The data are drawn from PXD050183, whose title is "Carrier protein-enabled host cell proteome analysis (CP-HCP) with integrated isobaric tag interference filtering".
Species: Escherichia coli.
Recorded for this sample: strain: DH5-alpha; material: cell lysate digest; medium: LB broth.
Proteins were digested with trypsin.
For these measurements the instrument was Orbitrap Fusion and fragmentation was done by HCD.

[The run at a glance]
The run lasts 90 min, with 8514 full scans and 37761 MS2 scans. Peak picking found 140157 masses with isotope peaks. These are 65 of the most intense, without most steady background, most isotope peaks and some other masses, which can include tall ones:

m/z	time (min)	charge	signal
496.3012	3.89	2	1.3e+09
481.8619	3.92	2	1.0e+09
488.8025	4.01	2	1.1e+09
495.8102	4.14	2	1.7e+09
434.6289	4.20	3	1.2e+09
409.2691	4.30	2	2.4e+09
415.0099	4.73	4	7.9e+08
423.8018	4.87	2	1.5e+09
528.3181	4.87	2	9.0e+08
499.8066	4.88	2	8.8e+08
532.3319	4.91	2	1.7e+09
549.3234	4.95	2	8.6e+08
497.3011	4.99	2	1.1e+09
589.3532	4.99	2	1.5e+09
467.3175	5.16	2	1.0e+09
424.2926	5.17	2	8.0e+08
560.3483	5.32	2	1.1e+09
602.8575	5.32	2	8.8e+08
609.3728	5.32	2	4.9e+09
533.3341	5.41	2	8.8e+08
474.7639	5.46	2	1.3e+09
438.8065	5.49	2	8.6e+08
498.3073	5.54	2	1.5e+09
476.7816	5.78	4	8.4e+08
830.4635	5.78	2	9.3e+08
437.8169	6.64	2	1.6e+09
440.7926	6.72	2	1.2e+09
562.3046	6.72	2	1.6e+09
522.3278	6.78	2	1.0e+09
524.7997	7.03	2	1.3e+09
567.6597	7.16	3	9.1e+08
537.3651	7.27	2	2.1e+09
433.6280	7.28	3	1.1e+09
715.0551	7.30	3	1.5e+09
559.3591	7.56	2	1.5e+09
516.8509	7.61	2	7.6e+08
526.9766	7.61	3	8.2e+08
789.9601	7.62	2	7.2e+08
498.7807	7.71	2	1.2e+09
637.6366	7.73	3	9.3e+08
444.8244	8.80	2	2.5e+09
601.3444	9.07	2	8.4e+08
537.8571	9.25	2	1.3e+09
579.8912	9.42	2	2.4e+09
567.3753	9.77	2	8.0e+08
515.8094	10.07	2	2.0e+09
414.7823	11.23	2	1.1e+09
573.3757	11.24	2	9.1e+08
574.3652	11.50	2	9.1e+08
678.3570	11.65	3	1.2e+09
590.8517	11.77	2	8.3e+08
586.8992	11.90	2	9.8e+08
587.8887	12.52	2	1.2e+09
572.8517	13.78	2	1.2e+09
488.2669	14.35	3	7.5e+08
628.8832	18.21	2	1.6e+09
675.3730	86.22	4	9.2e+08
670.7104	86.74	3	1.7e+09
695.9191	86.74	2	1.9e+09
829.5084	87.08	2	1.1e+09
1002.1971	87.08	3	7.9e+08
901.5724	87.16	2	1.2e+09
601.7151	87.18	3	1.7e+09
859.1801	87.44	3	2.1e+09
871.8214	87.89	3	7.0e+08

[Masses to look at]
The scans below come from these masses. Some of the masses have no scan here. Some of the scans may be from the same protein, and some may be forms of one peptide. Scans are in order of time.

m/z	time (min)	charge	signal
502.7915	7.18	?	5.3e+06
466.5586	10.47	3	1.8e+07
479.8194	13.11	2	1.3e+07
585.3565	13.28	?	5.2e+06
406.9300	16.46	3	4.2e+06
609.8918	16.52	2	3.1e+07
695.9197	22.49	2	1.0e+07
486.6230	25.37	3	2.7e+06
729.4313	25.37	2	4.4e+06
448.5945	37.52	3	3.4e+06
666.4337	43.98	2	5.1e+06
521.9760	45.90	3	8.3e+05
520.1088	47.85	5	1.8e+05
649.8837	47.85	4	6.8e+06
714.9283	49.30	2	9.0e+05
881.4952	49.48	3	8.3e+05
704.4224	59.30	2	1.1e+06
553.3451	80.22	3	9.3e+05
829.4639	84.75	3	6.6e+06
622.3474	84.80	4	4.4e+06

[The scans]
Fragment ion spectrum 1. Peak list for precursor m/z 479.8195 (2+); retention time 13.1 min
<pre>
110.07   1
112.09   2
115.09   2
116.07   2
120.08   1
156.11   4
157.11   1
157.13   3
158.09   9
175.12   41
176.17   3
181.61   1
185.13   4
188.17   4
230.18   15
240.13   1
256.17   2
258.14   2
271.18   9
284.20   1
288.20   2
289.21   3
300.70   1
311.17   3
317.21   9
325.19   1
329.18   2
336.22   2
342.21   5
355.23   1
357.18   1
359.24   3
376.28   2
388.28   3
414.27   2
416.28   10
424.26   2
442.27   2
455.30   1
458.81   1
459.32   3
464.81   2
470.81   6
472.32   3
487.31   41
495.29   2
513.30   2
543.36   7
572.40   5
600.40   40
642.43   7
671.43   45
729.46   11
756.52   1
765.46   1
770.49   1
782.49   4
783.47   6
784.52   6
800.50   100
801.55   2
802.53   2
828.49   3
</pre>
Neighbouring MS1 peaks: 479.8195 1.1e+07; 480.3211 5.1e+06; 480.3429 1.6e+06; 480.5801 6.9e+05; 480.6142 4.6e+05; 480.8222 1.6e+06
Peptide call: (tmt)-SVAIALR
Probability: 0.95
Lower-ranked matches: nothing close
From: ATP-dependent protease ATPase subunit HslU (hslU, P0A6H6)
Matched peaks: [(175.12, "y1"), (288.20, "y2"), (359.24, "y3"), (472.32, "y4"), (543.36, "y5"), (642.43, "y6"), (317.21, "b1"), (416.28, "b2"), (487.31, "b3"), (600.40, "b4"), (671.43, "b5"), (784.52, "b6"), (157.11, "y1-H2O"), (158.09, "y1-NH3"), (271.18, "y2-NH3"), (342.21, "y3-NH3"), (455.30, "y4-NH3"), (388.28, "a2"), (459.32, "a3"), (572.40, "a4"), (756.52, "a6"), (470.81, "prec-H2O 2+"), (157.13, "AI-CO internal"), (185.13, "AI internal"), (256.17, "AIA internal"), (284.20, "VAI internal"), (355.23, "VAIA internal"), (112.09, "immonium R-NH3")]

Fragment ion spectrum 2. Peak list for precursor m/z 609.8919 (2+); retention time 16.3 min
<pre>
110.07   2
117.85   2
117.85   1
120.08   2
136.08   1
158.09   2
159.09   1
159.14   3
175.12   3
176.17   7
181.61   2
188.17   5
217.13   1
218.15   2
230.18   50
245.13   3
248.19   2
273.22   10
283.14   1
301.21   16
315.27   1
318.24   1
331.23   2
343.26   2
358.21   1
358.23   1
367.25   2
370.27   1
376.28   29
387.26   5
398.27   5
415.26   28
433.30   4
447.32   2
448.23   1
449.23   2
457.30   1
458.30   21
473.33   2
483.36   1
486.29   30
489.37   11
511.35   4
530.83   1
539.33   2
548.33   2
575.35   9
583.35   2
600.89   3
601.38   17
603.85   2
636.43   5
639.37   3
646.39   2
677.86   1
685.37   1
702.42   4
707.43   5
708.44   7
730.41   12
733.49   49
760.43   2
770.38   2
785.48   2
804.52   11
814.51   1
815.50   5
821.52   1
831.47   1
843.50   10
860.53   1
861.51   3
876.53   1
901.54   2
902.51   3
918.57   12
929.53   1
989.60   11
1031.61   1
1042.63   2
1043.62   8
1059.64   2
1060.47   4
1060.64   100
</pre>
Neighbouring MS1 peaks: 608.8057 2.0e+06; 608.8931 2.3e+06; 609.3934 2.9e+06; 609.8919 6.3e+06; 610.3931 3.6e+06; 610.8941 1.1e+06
Peptide call: (tmt)-ANAPFIK(tmt)
Probability: 0.99
Lower-ranked matches: nothing close
From: ATP-dependent protease ATPase subunit HslU (hslU, P0A6H6)
Matched peaks: [(376.28, "y1"), (489.37, "y2"), (636.43, "y3"), (733.49, "y4"), (367.25, "y4 2+"), (804.52, "y5"), (918.57, "y6"), (301.21, "b1"), (415.26, "b2"), (486.29, "b3"), (583.35, "b4"), (730.41, "b5"), (843.50, "b6"), (901.54, "y6-NH3"), (273.22, "a1"), (387.26, "a2"), (458.30, "a3"), (702.42, "a5"), (815.50, "a6"), (600.89, "prec-H2O 2+"), (601.38, "prec-NH3 2+"), (283.14, "NAP internal"), (120.08, "immonium F")]

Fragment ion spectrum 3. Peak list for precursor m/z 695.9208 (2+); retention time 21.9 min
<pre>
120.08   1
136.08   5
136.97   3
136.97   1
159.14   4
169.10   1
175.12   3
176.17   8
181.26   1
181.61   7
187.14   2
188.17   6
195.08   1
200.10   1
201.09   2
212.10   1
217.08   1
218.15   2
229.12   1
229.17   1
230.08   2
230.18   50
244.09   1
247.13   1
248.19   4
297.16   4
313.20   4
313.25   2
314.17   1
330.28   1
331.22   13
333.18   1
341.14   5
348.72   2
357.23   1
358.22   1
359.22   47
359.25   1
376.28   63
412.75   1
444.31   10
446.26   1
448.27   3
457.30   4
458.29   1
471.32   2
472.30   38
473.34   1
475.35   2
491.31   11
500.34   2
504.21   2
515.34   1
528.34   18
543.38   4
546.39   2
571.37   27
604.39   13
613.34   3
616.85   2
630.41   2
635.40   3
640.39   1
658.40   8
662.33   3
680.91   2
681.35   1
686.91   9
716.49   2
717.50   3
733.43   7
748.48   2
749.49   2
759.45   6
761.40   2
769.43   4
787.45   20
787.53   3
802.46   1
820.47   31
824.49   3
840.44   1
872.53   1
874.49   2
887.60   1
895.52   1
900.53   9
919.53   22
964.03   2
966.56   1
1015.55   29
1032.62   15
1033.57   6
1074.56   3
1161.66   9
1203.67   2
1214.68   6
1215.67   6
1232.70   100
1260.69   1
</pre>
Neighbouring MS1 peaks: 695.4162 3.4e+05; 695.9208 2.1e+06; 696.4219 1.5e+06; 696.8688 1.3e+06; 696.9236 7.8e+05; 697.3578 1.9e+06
Peptide call: (tmt)-EIVSELDK(tmt)
Probability: 0.99
Lower-ranked matches: nothing close
From: ATP-dependent protease ATPase subunit HslU (hslU, P0A6H6)
Matched peaks: [(376.28, "y1"), (491.31, "y2"), (604.39, "y3"), (733.43, "y4"), (820.47, "y5"), (919.53, "y6"), (1032.62, "y7"), (359.22, "b1"), (472.30, "b2"), (571.37, "b3"), (658.40, "b4"), (787.45, "b5"), (900.53, "b6"), (1015.55, "b7"), (359.25, "y1-NH3"), (358.22, "y4-H2O 2+"), (802.46, "y5-H2O"), (640.39, "b4-H2O"), (769.43, "b5-H2O"), (331.22, "a1"), (444.31, "a2"), (543.38, "a3"), (630.41, "a4"), (759.45, "a5"), (872.53, "a6"), (686.91, "prec-H2O 2+"), (217.08, "SE internal"), (229.12, "LD internal")]

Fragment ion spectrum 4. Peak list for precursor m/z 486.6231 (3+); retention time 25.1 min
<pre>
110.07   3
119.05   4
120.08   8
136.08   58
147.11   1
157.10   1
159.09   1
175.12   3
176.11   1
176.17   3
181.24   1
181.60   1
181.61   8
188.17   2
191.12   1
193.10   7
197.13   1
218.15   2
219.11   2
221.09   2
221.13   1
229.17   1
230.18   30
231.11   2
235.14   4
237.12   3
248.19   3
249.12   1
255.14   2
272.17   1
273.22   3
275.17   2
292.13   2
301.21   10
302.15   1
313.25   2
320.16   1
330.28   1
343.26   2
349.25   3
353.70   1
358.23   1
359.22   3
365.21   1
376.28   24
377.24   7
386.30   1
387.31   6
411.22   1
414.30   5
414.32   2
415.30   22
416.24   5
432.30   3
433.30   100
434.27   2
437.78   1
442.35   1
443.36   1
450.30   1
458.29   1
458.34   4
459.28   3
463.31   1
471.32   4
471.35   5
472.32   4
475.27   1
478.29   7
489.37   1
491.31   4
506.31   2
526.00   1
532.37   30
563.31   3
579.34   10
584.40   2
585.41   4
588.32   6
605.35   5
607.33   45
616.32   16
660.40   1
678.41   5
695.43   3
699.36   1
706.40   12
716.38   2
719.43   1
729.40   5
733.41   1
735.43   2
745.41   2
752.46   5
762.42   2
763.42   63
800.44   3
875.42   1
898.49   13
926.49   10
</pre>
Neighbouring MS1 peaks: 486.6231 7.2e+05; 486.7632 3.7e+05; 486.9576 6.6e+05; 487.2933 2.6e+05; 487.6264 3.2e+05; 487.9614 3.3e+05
Peptide call: (tmt)-FTEVGYVGK(tmt)
Probability: 0.99
Lower-ranked matches: nothing close
From: ATP-dependent protease ATPase subunit HslU (hslU, P0A6H6)
Matched peaks: [(376.28, "y1"), (433.30, "y2"), (532.37, "y3"), (695.43, "y4"), (752.46, "y5"), (377.24, "b1"), (478.29, "b2"), (607.33, "b3"), (706.40, "b4"), (763.42, "b5"), (926.49, "b6"), (678.41, "y4-NH3"), (735.43, "y5-NH3"), (745.41, "b5-H2O"), (349.25, "a1"), (450.30, "a2"), (579.34, "a3"), (898.49, "a6"), (157.10, "VG internal"), (193.10, "GY-CO internal"), (221.09, "GY internal"), (120.08, "immonium F"), (136.08, "immonium Y")]

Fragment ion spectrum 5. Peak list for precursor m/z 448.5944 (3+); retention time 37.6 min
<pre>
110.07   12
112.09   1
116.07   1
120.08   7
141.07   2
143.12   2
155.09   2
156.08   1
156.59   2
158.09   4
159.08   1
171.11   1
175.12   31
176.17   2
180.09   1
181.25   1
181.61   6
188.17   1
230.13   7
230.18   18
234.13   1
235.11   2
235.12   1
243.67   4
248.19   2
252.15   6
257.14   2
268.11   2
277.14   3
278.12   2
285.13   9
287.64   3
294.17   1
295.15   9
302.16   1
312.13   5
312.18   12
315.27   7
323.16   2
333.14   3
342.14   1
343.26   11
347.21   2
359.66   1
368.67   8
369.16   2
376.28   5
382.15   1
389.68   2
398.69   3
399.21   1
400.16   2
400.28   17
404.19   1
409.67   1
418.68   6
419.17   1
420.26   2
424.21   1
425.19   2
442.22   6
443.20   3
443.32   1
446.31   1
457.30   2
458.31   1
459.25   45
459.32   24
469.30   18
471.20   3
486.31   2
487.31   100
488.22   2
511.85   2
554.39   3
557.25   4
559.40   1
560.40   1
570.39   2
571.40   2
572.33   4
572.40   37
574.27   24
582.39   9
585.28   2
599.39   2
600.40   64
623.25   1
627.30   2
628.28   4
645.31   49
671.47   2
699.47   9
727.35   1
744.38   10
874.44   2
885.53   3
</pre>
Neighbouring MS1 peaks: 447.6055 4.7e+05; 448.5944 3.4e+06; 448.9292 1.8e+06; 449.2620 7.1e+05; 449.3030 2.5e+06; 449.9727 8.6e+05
Peptide call: (tmt)-IGSLVADFHR
Probability: 0.99
Lower-ranked matches: nothing close
From: Fructose-1,6-bisphosphatase class 1 (fbp, Q8XCF0)
Matched peaks: [(175.12, "y1"), (312.18, "y2"), (156.59, "y2 2+"), (459.25, "y3"), (230.13, "y3 2+"), (574.27, "y4"), (287.64, "y4 2+"), (645.31, "y5"), (323.16, "y5 2+"), (744.38, "y6"), (600.40, "b4"), (699.47, "b5"), (885.53, "b7"), (158.09, "y1-NH3"), (294.17, "y2-H2O"), (295.15, "y2-NH3"), (442.22, "y3-NH3"), (557.25, "y4-NH3"), (627.30, "y5-H2O"), (628.28, "y5-NH3"), (727.35, "y6-NH3"), (143.12, "VA-CO internal"), (171.11, "VA internal"), (257.14, "FH-CO internal"), (285.13, "FH internal"), (400.16, "DFH internal"), (471.20, "ADFH internal"), (110.07, "immonium H"), (112.09, "immonium R-NH3"), (120.08, "immonium F")]

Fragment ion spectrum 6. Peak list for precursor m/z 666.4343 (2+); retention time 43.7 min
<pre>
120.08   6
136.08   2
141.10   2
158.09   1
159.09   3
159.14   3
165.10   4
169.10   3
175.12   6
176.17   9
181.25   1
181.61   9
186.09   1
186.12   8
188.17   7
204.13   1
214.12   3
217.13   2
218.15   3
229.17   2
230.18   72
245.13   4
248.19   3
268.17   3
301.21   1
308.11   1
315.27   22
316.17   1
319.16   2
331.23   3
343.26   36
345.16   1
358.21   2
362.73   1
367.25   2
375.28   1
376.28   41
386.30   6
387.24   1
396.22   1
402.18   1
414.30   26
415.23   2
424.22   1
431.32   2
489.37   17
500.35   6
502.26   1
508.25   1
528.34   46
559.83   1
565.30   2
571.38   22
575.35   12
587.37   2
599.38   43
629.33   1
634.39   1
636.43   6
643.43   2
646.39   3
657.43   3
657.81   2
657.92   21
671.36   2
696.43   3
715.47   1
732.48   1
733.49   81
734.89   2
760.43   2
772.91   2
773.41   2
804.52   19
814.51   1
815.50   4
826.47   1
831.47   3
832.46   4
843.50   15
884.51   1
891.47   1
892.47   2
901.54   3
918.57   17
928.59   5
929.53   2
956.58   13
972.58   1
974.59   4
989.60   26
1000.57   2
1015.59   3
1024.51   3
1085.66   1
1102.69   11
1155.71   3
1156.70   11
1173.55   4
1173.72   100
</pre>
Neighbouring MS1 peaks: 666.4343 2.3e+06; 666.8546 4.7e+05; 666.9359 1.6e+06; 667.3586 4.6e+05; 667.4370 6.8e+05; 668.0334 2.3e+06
Against scan 2, the neutral mass is about 113.08 Da heavier. Recurring here: that scan's y1, y2, y3, y4, y4 2+, y5 and y6. Shifted by that mass: scan 2's b1 to 414.30 (b2 here), b2 to 528.34 (b3 here), b3 to 599.38 (b4 here), b4 to 696.43 (b5 here), b5 to 843.50 (b6 here).
Peptide call: (tmt)-LANAPFIK(tmt)
Probability: 0.99
Lower-ranked matches: nothing close
From: ATP-dependent protease ATPase subunit HslU (hslU, P0A6H6)
Matched peaks: [(376.28, "y1"), (489.37, "y2"), (636.43, "y3"), (733.49, "y4"), (367.25, "y4 2+"), (804.52, "y5"), (918.57, "y6"), (989.60, "y7"), (343.26, "b1"), (414.30, "b2"), (528.34, "b3"), (599.38, "b4"), (696.43, "b5"), (843.50, "b6"), (956.58, "b7"), (715.47, "y4-H2O"), (901.54, "y6-NH3"), (972.58, "y7-NH3"), (826.47, "b6-NH3"), (315.27, "a1"), (386.30, "a2"), (500.35, "a3"), (571.38, "a4"), (815.50, "a6"), (928.59, "a7"), (657.43, "prec-H2O 2+"), (657.92, "prec-NH3 2+"), (141.10, "AP-CO internal"), (158.09, "AN-CO internal"), (169.10, "AP internal"), (186.09, "AN internal"), (217.13, "PF-CO internal"), (245.13, "PF internal"), (120.08, "immonium F")]

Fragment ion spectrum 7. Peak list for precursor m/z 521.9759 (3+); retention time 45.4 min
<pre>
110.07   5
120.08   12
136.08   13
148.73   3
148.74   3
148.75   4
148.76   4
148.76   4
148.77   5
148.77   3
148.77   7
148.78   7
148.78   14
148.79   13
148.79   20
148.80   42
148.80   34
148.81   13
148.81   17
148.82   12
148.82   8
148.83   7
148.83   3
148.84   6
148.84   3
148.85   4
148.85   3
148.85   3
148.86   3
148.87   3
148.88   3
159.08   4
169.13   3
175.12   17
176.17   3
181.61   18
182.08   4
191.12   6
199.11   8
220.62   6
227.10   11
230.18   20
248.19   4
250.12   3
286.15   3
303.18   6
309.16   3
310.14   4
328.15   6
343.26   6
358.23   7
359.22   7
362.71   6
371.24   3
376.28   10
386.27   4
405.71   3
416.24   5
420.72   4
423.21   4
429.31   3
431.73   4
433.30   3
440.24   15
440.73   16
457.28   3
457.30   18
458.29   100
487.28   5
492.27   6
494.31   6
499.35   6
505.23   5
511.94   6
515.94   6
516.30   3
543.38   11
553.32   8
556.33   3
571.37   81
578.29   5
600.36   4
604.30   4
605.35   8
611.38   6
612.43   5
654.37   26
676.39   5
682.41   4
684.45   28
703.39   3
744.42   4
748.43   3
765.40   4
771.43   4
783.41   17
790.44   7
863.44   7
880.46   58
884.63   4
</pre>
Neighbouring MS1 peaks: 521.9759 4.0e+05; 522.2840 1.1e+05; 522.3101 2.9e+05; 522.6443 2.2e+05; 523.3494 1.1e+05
Peptide call: (tmt)-LDIIPETLHQR
Probability: 0.99
Lower-ranked matches: nothing close
From: Fructose-1,6-bisphosphatase class 1 (fbp, Q8XCF0)
Matched peaks: [(175.12, "y1"), (303.18, "y2"), (440.24, "y3"), (220.62, "y3 2+"), (553.32, "y4"), (654.37, "y5"), (783.41, "y6"), (880.46, "y7"), (440.73, "y7 2+"), (684.45, "b4"), (286.15, "y2-NH3"), (423.21, "y3-NH3"), (765.40, "y6-H2O"), (863.44, "y7-NH3"), (431.73, "y7-H2O 2+"), (199.11, "PE-CO internal"), (227.10, "PE internal"), (310.14, "PET-H2O internal"), (328.15, "PET internal"), (578.29, "PETLH internal"), (110.07, "immonium H")]

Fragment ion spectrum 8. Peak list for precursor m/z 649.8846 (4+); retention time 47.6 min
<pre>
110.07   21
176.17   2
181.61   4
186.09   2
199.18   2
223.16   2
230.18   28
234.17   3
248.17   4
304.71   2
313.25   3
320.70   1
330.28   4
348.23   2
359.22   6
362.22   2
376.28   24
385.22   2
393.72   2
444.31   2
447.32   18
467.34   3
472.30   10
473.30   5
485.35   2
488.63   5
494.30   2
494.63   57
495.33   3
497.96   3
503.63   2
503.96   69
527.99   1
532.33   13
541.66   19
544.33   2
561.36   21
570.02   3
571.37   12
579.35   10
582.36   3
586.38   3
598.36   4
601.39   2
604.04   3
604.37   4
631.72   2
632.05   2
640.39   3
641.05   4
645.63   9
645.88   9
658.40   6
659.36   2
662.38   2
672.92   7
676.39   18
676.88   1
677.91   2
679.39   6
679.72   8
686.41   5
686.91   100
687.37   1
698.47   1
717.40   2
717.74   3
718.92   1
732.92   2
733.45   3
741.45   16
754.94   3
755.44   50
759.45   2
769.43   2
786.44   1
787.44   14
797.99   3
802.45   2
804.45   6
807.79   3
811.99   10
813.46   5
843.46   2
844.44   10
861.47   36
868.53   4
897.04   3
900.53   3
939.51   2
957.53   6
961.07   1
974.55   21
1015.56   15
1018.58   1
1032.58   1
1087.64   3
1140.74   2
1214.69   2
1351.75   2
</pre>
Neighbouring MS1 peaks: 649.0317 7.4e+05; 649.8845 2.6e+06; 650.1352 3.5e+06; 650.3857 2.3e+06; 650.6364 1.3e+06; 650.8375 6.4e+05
Compared with scan 3, this peptide measures about 1205.68 Da heavier. Shared peaks include scan 3's b1, b2, b3, b4, b5, b6, b7 and y1.
Peptide call: (tmt)-EIVSELDK(tmt)HIIGQDNAK(tmt)
Probability: 0.99
Lower-ranked matches: nothing close
From: ATP-dependent protease ATPase subunit HslU (hslU, P0A6H6)
Matched peaks: [(376.28, "y1"), (447.32, "y2"), (561.36, "y3"), (676.39, "y4"), (804.45, "y5"), (861.47, "y6"), (974.55, "y7"), (1087.64, "y8"), (527.99, "y10 3+"), (604.04, "y12 3+"), (359.22, "b1"), (472.30, "b2"), (571.37, "b3"), (658.40, "b4"), (787.44, "b5"), (900.53, "b6"), (1015.56, "b7"), (686.91, "b8 2+"), (755.44, "b9 2+"), (503.96, "b9 3+"), (811.99, "b10 2+"), (541.66, "b10 3+"), (868.53, "b11 2+"), (579.35, "b11 3+"), (897.04, "b12 2+"), (598.36, "b12 3+"), (961.07, "b13 2+"), (641.05, "b13 3+"), (1018.58, "b14 2+"), (679.39, "b14 3+"), (717.40, "b15 3+"), (544.33, "y3-NH3"), (659.36, "y4-NH3"), (786.44, "y5-H2O"), (393.72, "y5-H2O 2+"), (843.46, "y6-H2O"), (844.44, "y6-NH3"), (957.53, "y7-NH3"), (640.39, "b4-H2O"), (769.43, "b5-H2O"), (677.91, "b8-H2O 2+"), (444.31, "a2"), (759.45, "a5"), (645.63, "prec-NH3 4+"), (186.09, "GQ internal"), (467.34, "K(tmt)H-CO internal"), (495.33, "K(tmt)H internal"), (586.38, "LDK(tmt) internal"), (110.07, "immonium H"), (604.37, "y12 3+ M+1"), (645.88, "prec-NH3 4+ M+1"), (679.72, "b14 3+ M+1"), (717.74, "b15 3+ M+1")]

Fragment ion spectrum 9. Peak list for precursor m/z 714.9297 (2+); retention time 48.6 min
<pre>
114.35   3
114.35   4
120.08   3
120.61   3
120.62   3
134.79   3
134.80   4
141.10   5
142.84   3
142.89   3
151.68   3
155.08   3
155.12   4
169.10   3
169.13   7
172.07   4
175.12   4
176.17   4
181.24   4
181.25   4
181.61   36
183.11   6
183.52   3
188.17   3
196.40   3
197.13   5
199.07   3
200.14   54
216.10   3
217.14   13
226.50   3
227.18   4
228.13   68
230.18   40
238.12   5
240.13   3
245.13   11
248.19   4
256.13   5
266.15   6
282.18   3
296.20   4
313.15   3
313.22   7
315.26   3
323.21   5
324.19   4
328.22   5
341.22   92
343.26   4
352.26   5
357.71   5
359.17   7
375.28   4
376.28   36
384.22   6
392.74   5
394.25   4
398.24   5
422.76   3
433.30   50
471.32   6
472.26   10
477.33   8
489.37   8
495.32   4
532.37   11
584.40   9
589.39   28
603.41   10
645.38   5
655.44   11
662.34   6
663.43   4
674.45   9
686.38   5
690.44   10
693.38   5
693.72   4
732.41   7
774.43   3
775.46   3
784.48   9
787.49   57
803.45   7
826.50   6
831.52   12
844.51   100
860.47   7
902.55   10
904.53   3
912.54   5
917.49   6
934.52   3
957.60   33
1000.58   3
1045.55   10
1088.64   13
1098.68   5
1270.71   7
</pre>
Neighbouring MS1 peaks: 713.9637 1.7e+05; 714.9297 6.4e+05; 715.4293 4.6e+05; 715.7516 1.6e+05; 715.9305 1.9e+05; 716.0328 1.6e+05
Peptide call: NILMIGPTGVGK(tmt)
Probability: 0.99
Lower-ranked matches: nothing close
From: ATP-dependent protease ATPase subunit HslU (hslU, P0A6H6)
Matched peaks: [(376.28, "y1"), (433.30, "y2"), (532.37, "y3"), (589.39, "y4"), (690.44, "y5"), (787.49, "y6"), (394.25, "y6 2+"), (844.51, "y7"), (422.76, "y7 2+"), (957.60, "y8"), (1088.64, "y9"), (228.13, "b2"), (341.22, "b3"), (472.26, "b4"), (826.50, "y7-H2O"), (323.21, "b3-H2O"), (324.19, "b3-NH3"), (200.14, "a2"), (313.22, "a3"), (155.08, "GP internal"), (217.14, "LM-CO internal"), (227.18, "IL internal"), (238.12, "GPT-H2O internal"), (245.13, "LM internal"), (256.13, "GPT internal"), (313.15, "GPTG internal")]

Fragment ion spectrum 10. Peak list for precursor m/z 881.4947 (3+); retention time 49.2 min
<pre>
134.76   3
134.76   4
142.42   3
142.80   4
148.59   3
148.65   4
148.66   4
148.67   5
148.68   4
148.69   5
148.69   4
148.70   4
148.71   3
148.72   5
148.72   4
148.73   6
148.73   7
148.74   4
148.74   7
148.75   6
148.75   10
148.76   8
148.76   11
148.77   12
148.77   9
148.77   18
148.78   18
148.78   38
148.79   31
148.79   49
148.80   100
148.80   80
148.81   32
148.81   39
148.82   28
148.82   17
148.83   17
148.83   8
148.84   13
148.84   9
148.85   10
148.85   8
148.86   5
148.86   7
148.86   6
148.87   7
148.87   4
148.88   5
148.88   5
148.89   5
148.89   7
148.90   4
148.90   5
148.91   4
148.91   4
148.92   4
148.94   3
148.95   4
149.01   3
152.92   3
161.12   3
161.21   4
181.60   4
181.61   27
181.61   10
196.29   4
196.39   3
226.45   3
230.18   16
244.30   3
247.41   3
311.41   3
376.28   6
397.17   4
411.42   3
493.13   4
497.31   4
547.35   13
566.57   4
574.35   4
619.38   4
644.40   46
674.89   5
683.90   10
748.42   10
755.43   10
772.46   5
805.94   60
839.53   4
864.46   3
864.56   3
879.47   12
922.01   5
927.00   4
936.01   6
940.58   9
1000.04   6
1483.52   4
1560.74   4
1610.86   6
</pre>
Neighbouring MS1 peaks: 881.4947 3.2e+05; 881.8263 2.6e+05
Peptide call: (tmt)-RVTPVGTPVTEEDFLQPGNK(tmt)
Probability: 0.99
Lower-ranked matches: nothing close
From: Fructose-1,6-bisphosphatase class 1 (fbp, Q8XCF0)
Matched peaks: [(376.28, "y1"), (547.35, "y3"), (644.40, "y4"), (772.46, "y5"), (839.53, "b6"), (940.58, "b7"), (619.38, "b10 2+"), (683.90, "b11 2+"), (748.42, "b12 2+"), (1610.86, "b13"), (805.94, "b13 2+"), (879.47, "b14 2+"), (936.01, "b15 2+"), (1000.04, "b16 2+"), (755.43, "y5-NH3"), (674.89, "b11-H2O 2+"), (927.00, "b15-H2O 2+")]

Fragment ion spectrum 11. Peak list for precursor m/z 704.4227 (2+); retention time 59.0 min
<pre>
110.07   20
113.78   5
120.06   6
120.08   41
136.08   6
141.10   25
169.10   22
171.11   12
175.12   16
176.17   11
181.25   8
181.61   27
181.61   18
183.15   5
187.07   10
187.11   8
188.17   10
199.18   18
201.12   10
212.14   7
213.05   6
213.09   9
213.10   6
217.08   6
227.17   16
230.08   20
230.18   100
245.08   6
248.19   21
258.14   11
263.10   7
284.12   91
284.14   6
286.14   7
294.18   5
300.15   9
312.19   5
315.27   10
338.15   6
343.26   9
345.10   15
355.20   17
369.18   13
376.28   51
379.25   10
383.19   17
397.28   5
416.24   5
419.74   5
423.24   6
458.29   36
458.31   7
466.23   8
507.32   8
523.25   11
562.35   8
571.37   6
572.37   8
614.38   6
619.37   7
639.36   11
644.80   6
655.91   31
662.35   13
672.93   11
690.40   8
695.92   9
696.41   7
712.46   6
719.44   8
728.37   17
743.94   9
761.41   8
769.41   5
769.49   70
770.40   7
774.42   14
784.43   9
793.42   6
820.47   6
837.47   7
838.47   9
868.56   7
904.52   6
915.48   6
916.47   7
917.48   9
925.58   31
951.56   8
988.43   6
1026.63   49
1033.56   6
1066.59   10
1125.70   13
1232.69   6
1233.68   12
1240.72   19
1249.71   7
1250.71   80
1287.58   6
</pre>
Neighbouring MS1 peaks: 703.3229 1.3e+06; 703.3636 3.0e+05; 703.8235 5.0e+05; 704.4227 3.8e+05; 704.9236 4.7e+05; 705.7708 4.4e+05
Peptide call: (tmt)-LDLFANEK(tmt)
Probability: 0.90
Lower-ranked matches: nothing close
From: Fructose-1,6-bisphosphatase class 1 (fbp, Q8XCF0)
Matched peaks: [(376.28, "y1"), (619.37, "y3"), (690.40, "y4"), (837.47, "y5"), (343.26, "b1"), (458.29, "b2"), (571.37, "b3"), (315.27, "a1"), (695.92, "prec-NH3 2+"), (120.08, "immonium F")]

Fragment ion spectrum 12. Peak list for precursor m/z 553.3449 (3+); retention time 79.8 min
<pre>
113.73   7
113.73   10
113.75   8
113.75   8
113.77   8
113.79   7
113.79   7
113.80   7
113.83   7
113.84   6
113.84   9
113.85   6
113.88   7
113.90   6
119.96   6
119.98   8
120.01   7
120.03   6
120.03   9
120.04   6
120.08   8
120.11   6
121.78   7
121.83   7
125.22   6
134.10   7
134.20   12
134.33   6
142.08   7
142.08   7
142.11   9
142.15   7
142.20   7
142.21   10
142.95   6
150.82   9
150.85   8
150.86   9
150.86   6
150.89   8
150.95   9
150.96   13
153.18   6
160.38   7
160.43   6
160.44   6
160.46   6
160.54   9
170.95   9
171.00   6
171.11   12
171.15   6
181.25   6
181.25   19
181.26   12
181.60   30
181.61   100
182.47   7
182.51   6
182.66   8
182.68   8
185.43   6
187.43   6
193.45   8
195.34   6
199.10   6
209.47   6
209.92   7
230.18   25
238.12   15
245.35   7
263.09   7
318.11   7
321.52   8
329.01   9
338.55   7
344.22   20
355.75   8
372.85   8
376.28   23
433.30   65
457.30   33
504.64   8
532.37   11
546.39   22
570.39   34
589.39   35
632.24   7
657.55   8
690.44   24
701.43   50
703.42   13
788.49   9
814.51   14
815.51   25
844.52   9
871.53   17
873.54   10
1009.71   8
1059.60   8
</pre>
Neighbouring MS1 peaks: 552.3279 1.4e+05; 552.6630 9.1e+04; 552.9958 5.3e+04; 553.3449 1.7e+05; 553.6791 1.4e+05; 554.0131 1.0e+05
Relative to scan 9, the neutral mass is about 229.17 Da heavier. Shared peaks include scan 9's y1, y2, y3, y4, y5 and y7. Moved by the same mass: scan 9's b2 to 457.30, b3 to 570.39, b4 to 701.43.
Peptide call: (tmt)-NILMIGPTGVGK(tmt)
Probability: 0.99
Lower-ranked matches: nothing close
From: ATP-dependent protease ATPase subunit HslU (hslU, P0A6H6)
Matched peaks: [(376.28, "y1"), (433.30, "y2"), (532.37, "y3"), (589.39, "y4"), (690.44, "y5"), (844.52, "y7"), (344.22, "b1"), (457.30, "b2"), (570.39, "b3"), (701.43, "b4"), (814.51, "b5"), (871.53, "b6")]

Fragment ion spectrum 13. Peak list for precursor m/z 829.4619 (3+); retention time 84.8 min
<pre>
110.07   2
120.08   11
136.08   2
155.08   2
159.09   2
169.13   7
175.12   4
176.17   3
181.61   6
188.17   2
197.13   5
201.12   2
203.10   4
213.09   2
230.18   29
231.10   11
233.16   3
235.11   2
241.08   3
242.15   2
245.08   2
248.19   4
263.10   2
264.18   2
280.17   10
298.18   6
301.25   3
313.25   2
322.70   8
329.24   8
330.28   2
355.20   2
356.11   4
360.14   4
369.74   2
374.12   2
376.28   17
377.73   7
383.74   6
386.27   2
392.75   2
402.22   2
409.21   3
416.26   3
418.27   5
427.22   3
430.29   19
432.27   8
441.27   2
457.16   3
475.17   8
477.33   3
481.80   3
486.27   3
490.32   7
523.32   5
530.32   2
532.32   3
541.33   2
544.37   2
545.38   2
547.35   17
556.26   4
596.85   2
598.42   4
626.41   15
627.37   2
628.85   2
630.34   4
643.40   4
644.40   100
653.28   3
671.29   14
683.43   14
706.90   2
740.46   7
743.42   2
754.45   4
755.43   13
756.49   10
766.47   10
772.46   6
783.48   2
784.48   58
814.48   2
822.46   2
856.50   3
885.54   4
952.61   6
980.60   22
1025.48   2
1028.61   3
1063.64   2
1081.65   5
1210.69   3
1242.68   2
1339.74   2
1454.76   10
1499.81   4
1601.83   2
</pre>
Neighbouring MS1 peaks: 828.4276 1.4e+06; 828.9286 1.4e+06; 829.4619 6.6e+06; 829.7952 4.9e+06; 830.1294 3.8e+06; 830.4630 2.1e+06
Against scan 10, this peptide measures about 156.10 Da lighter. Recurring here: scan 10's y1, y3, y4 and y5. Moved by the same mass: that scan's b6 to 683.43 (b5 here), b7 to 784.48 (b6 here), b13 to 1454.76 (b12 here).
Peptide call: (tmt)-VTPVGTPVTEEDFLQPGNK(tmt)
Probability: 0.99
Lower-ranked matches: nothing close
From: Fructose-1,6-bisphosphatase class 1 (fbp, Q8XCF0)
Matched peaks: [(376.28, "y1"), (490.32, "y2"), (547.35, "y3"), (644.40, "y4"), (322.70, "y4 2+"), (772.46, "y5"), (885.54, "y6"), (329.24, "b1"), (430.29, "b2"), (626.41, "b4"), (683.43, "b5"), (784.48, "b6"), (980.60, "b8"), (1081.65, "b9"), (1210.69, "b10"), (1339.74, "b11"), (1454.76, "b12"), (1601.83, "b13"), (530.32, "y3-NH3"), (627.37, "y4-NH3"), (755.43, "y5-NH3"), (630.34, "y9-NH3 2+"), (766.47, "b6-H2O"), (1063.64, "b9-H2O"), (301.25, "a1"), (598.42, "a4"), (756.49, "a6"), (952.61, "a8"), (155.08, "PG internal"), (169.13, "PV-CO internal"), (197.13, "PV internal"), (201.12, "VT internal"), (203.10, "TE-CO internal"), (213.09, "TE-H2O internal"), (231.10, "TE internal"), (235.11, "DF-CO internal"), (242.15, "LQ internal"), (245.08, "ED internal"), (263.10, "DF internal"), (280.17, "TPV-H2O internal"), (298.18, "TPV internal"), (356.11, "EED-H2O internal"), (374.12, "EED internal"), (120.08, "immonium F")]

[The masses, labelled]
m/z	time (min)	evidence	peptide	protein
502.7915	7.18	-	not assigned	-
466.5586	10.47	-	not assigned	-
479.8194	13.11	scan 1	(tmt)-SVAIALR	hslU
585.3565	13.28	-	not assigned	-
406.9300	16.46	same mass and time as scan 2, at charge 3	(tmt)-ANAPFIK(tmt)	hslU
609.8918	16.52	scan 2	(tmt)-ANAPFIK(tmt)	hslU
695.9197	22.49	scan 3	(tmt)-EIVSELDK(tmt)	hslU
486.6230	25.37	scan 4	(tmt)-FTEVGYVGK(tmt)	hslU
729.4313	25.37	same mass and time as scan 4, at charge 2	(tmt)-FTEVGYVGK(tmt)	hslU
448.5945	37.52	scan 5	(tmt)-IGSLVADFHR	fbp
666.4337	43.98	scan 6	(tmt)-LANAPFIK(tmt)	hslU
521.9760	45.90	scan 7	(tmt)-LDIIPETLHQR	fbp
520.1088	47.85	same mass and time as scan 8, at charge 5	(tmt)-EIVSELDK(tmt)HIIGQDNAK(tmt)	hslU
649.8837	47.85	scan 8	(tmt)-EIVSELDK(tmt)HIIGQDNAK(tmt)	hslU
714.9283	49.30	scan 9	NILMIGPTGVGK(tmt)	hslU
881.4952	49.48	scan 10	(tmt)-RVTPVGTPVTEEDFLQPGNK(tmt)	fbp
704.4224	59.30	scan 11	(tmt)-LDLFANEK(tmt)	fbp
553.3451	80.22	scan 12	(tmt)-NILMIGPTGVGK(tmt)	hslU
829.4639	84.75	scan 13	(tmt)-VTPVGTPVTEEDFLQPGNK(tmt)	fbp
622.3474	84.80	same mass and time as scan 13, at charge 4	(tmt)-VTPVGTPVTEEDFLQPGNK(tmt)	fbp

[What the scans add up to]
- Scans 1, 2, 3, 4, 6, 8, 9 and 12: 7 peptides of ATP-dependent protease ATPase subunit HslU (hslU, P0A6H6). These scans cover residues 8-24, 26-32, 52-63, 73-80 and 86-94 of its 443 residues.
- Scans 5, 7, 10, 11 and 13: 5 peptides of Fructose-1,6-bisphosphatase class 1 (fbp, Q8XCF0). These scans cover residues 65-72, 133-152, 240-249 and 298-308 of its 332 residues.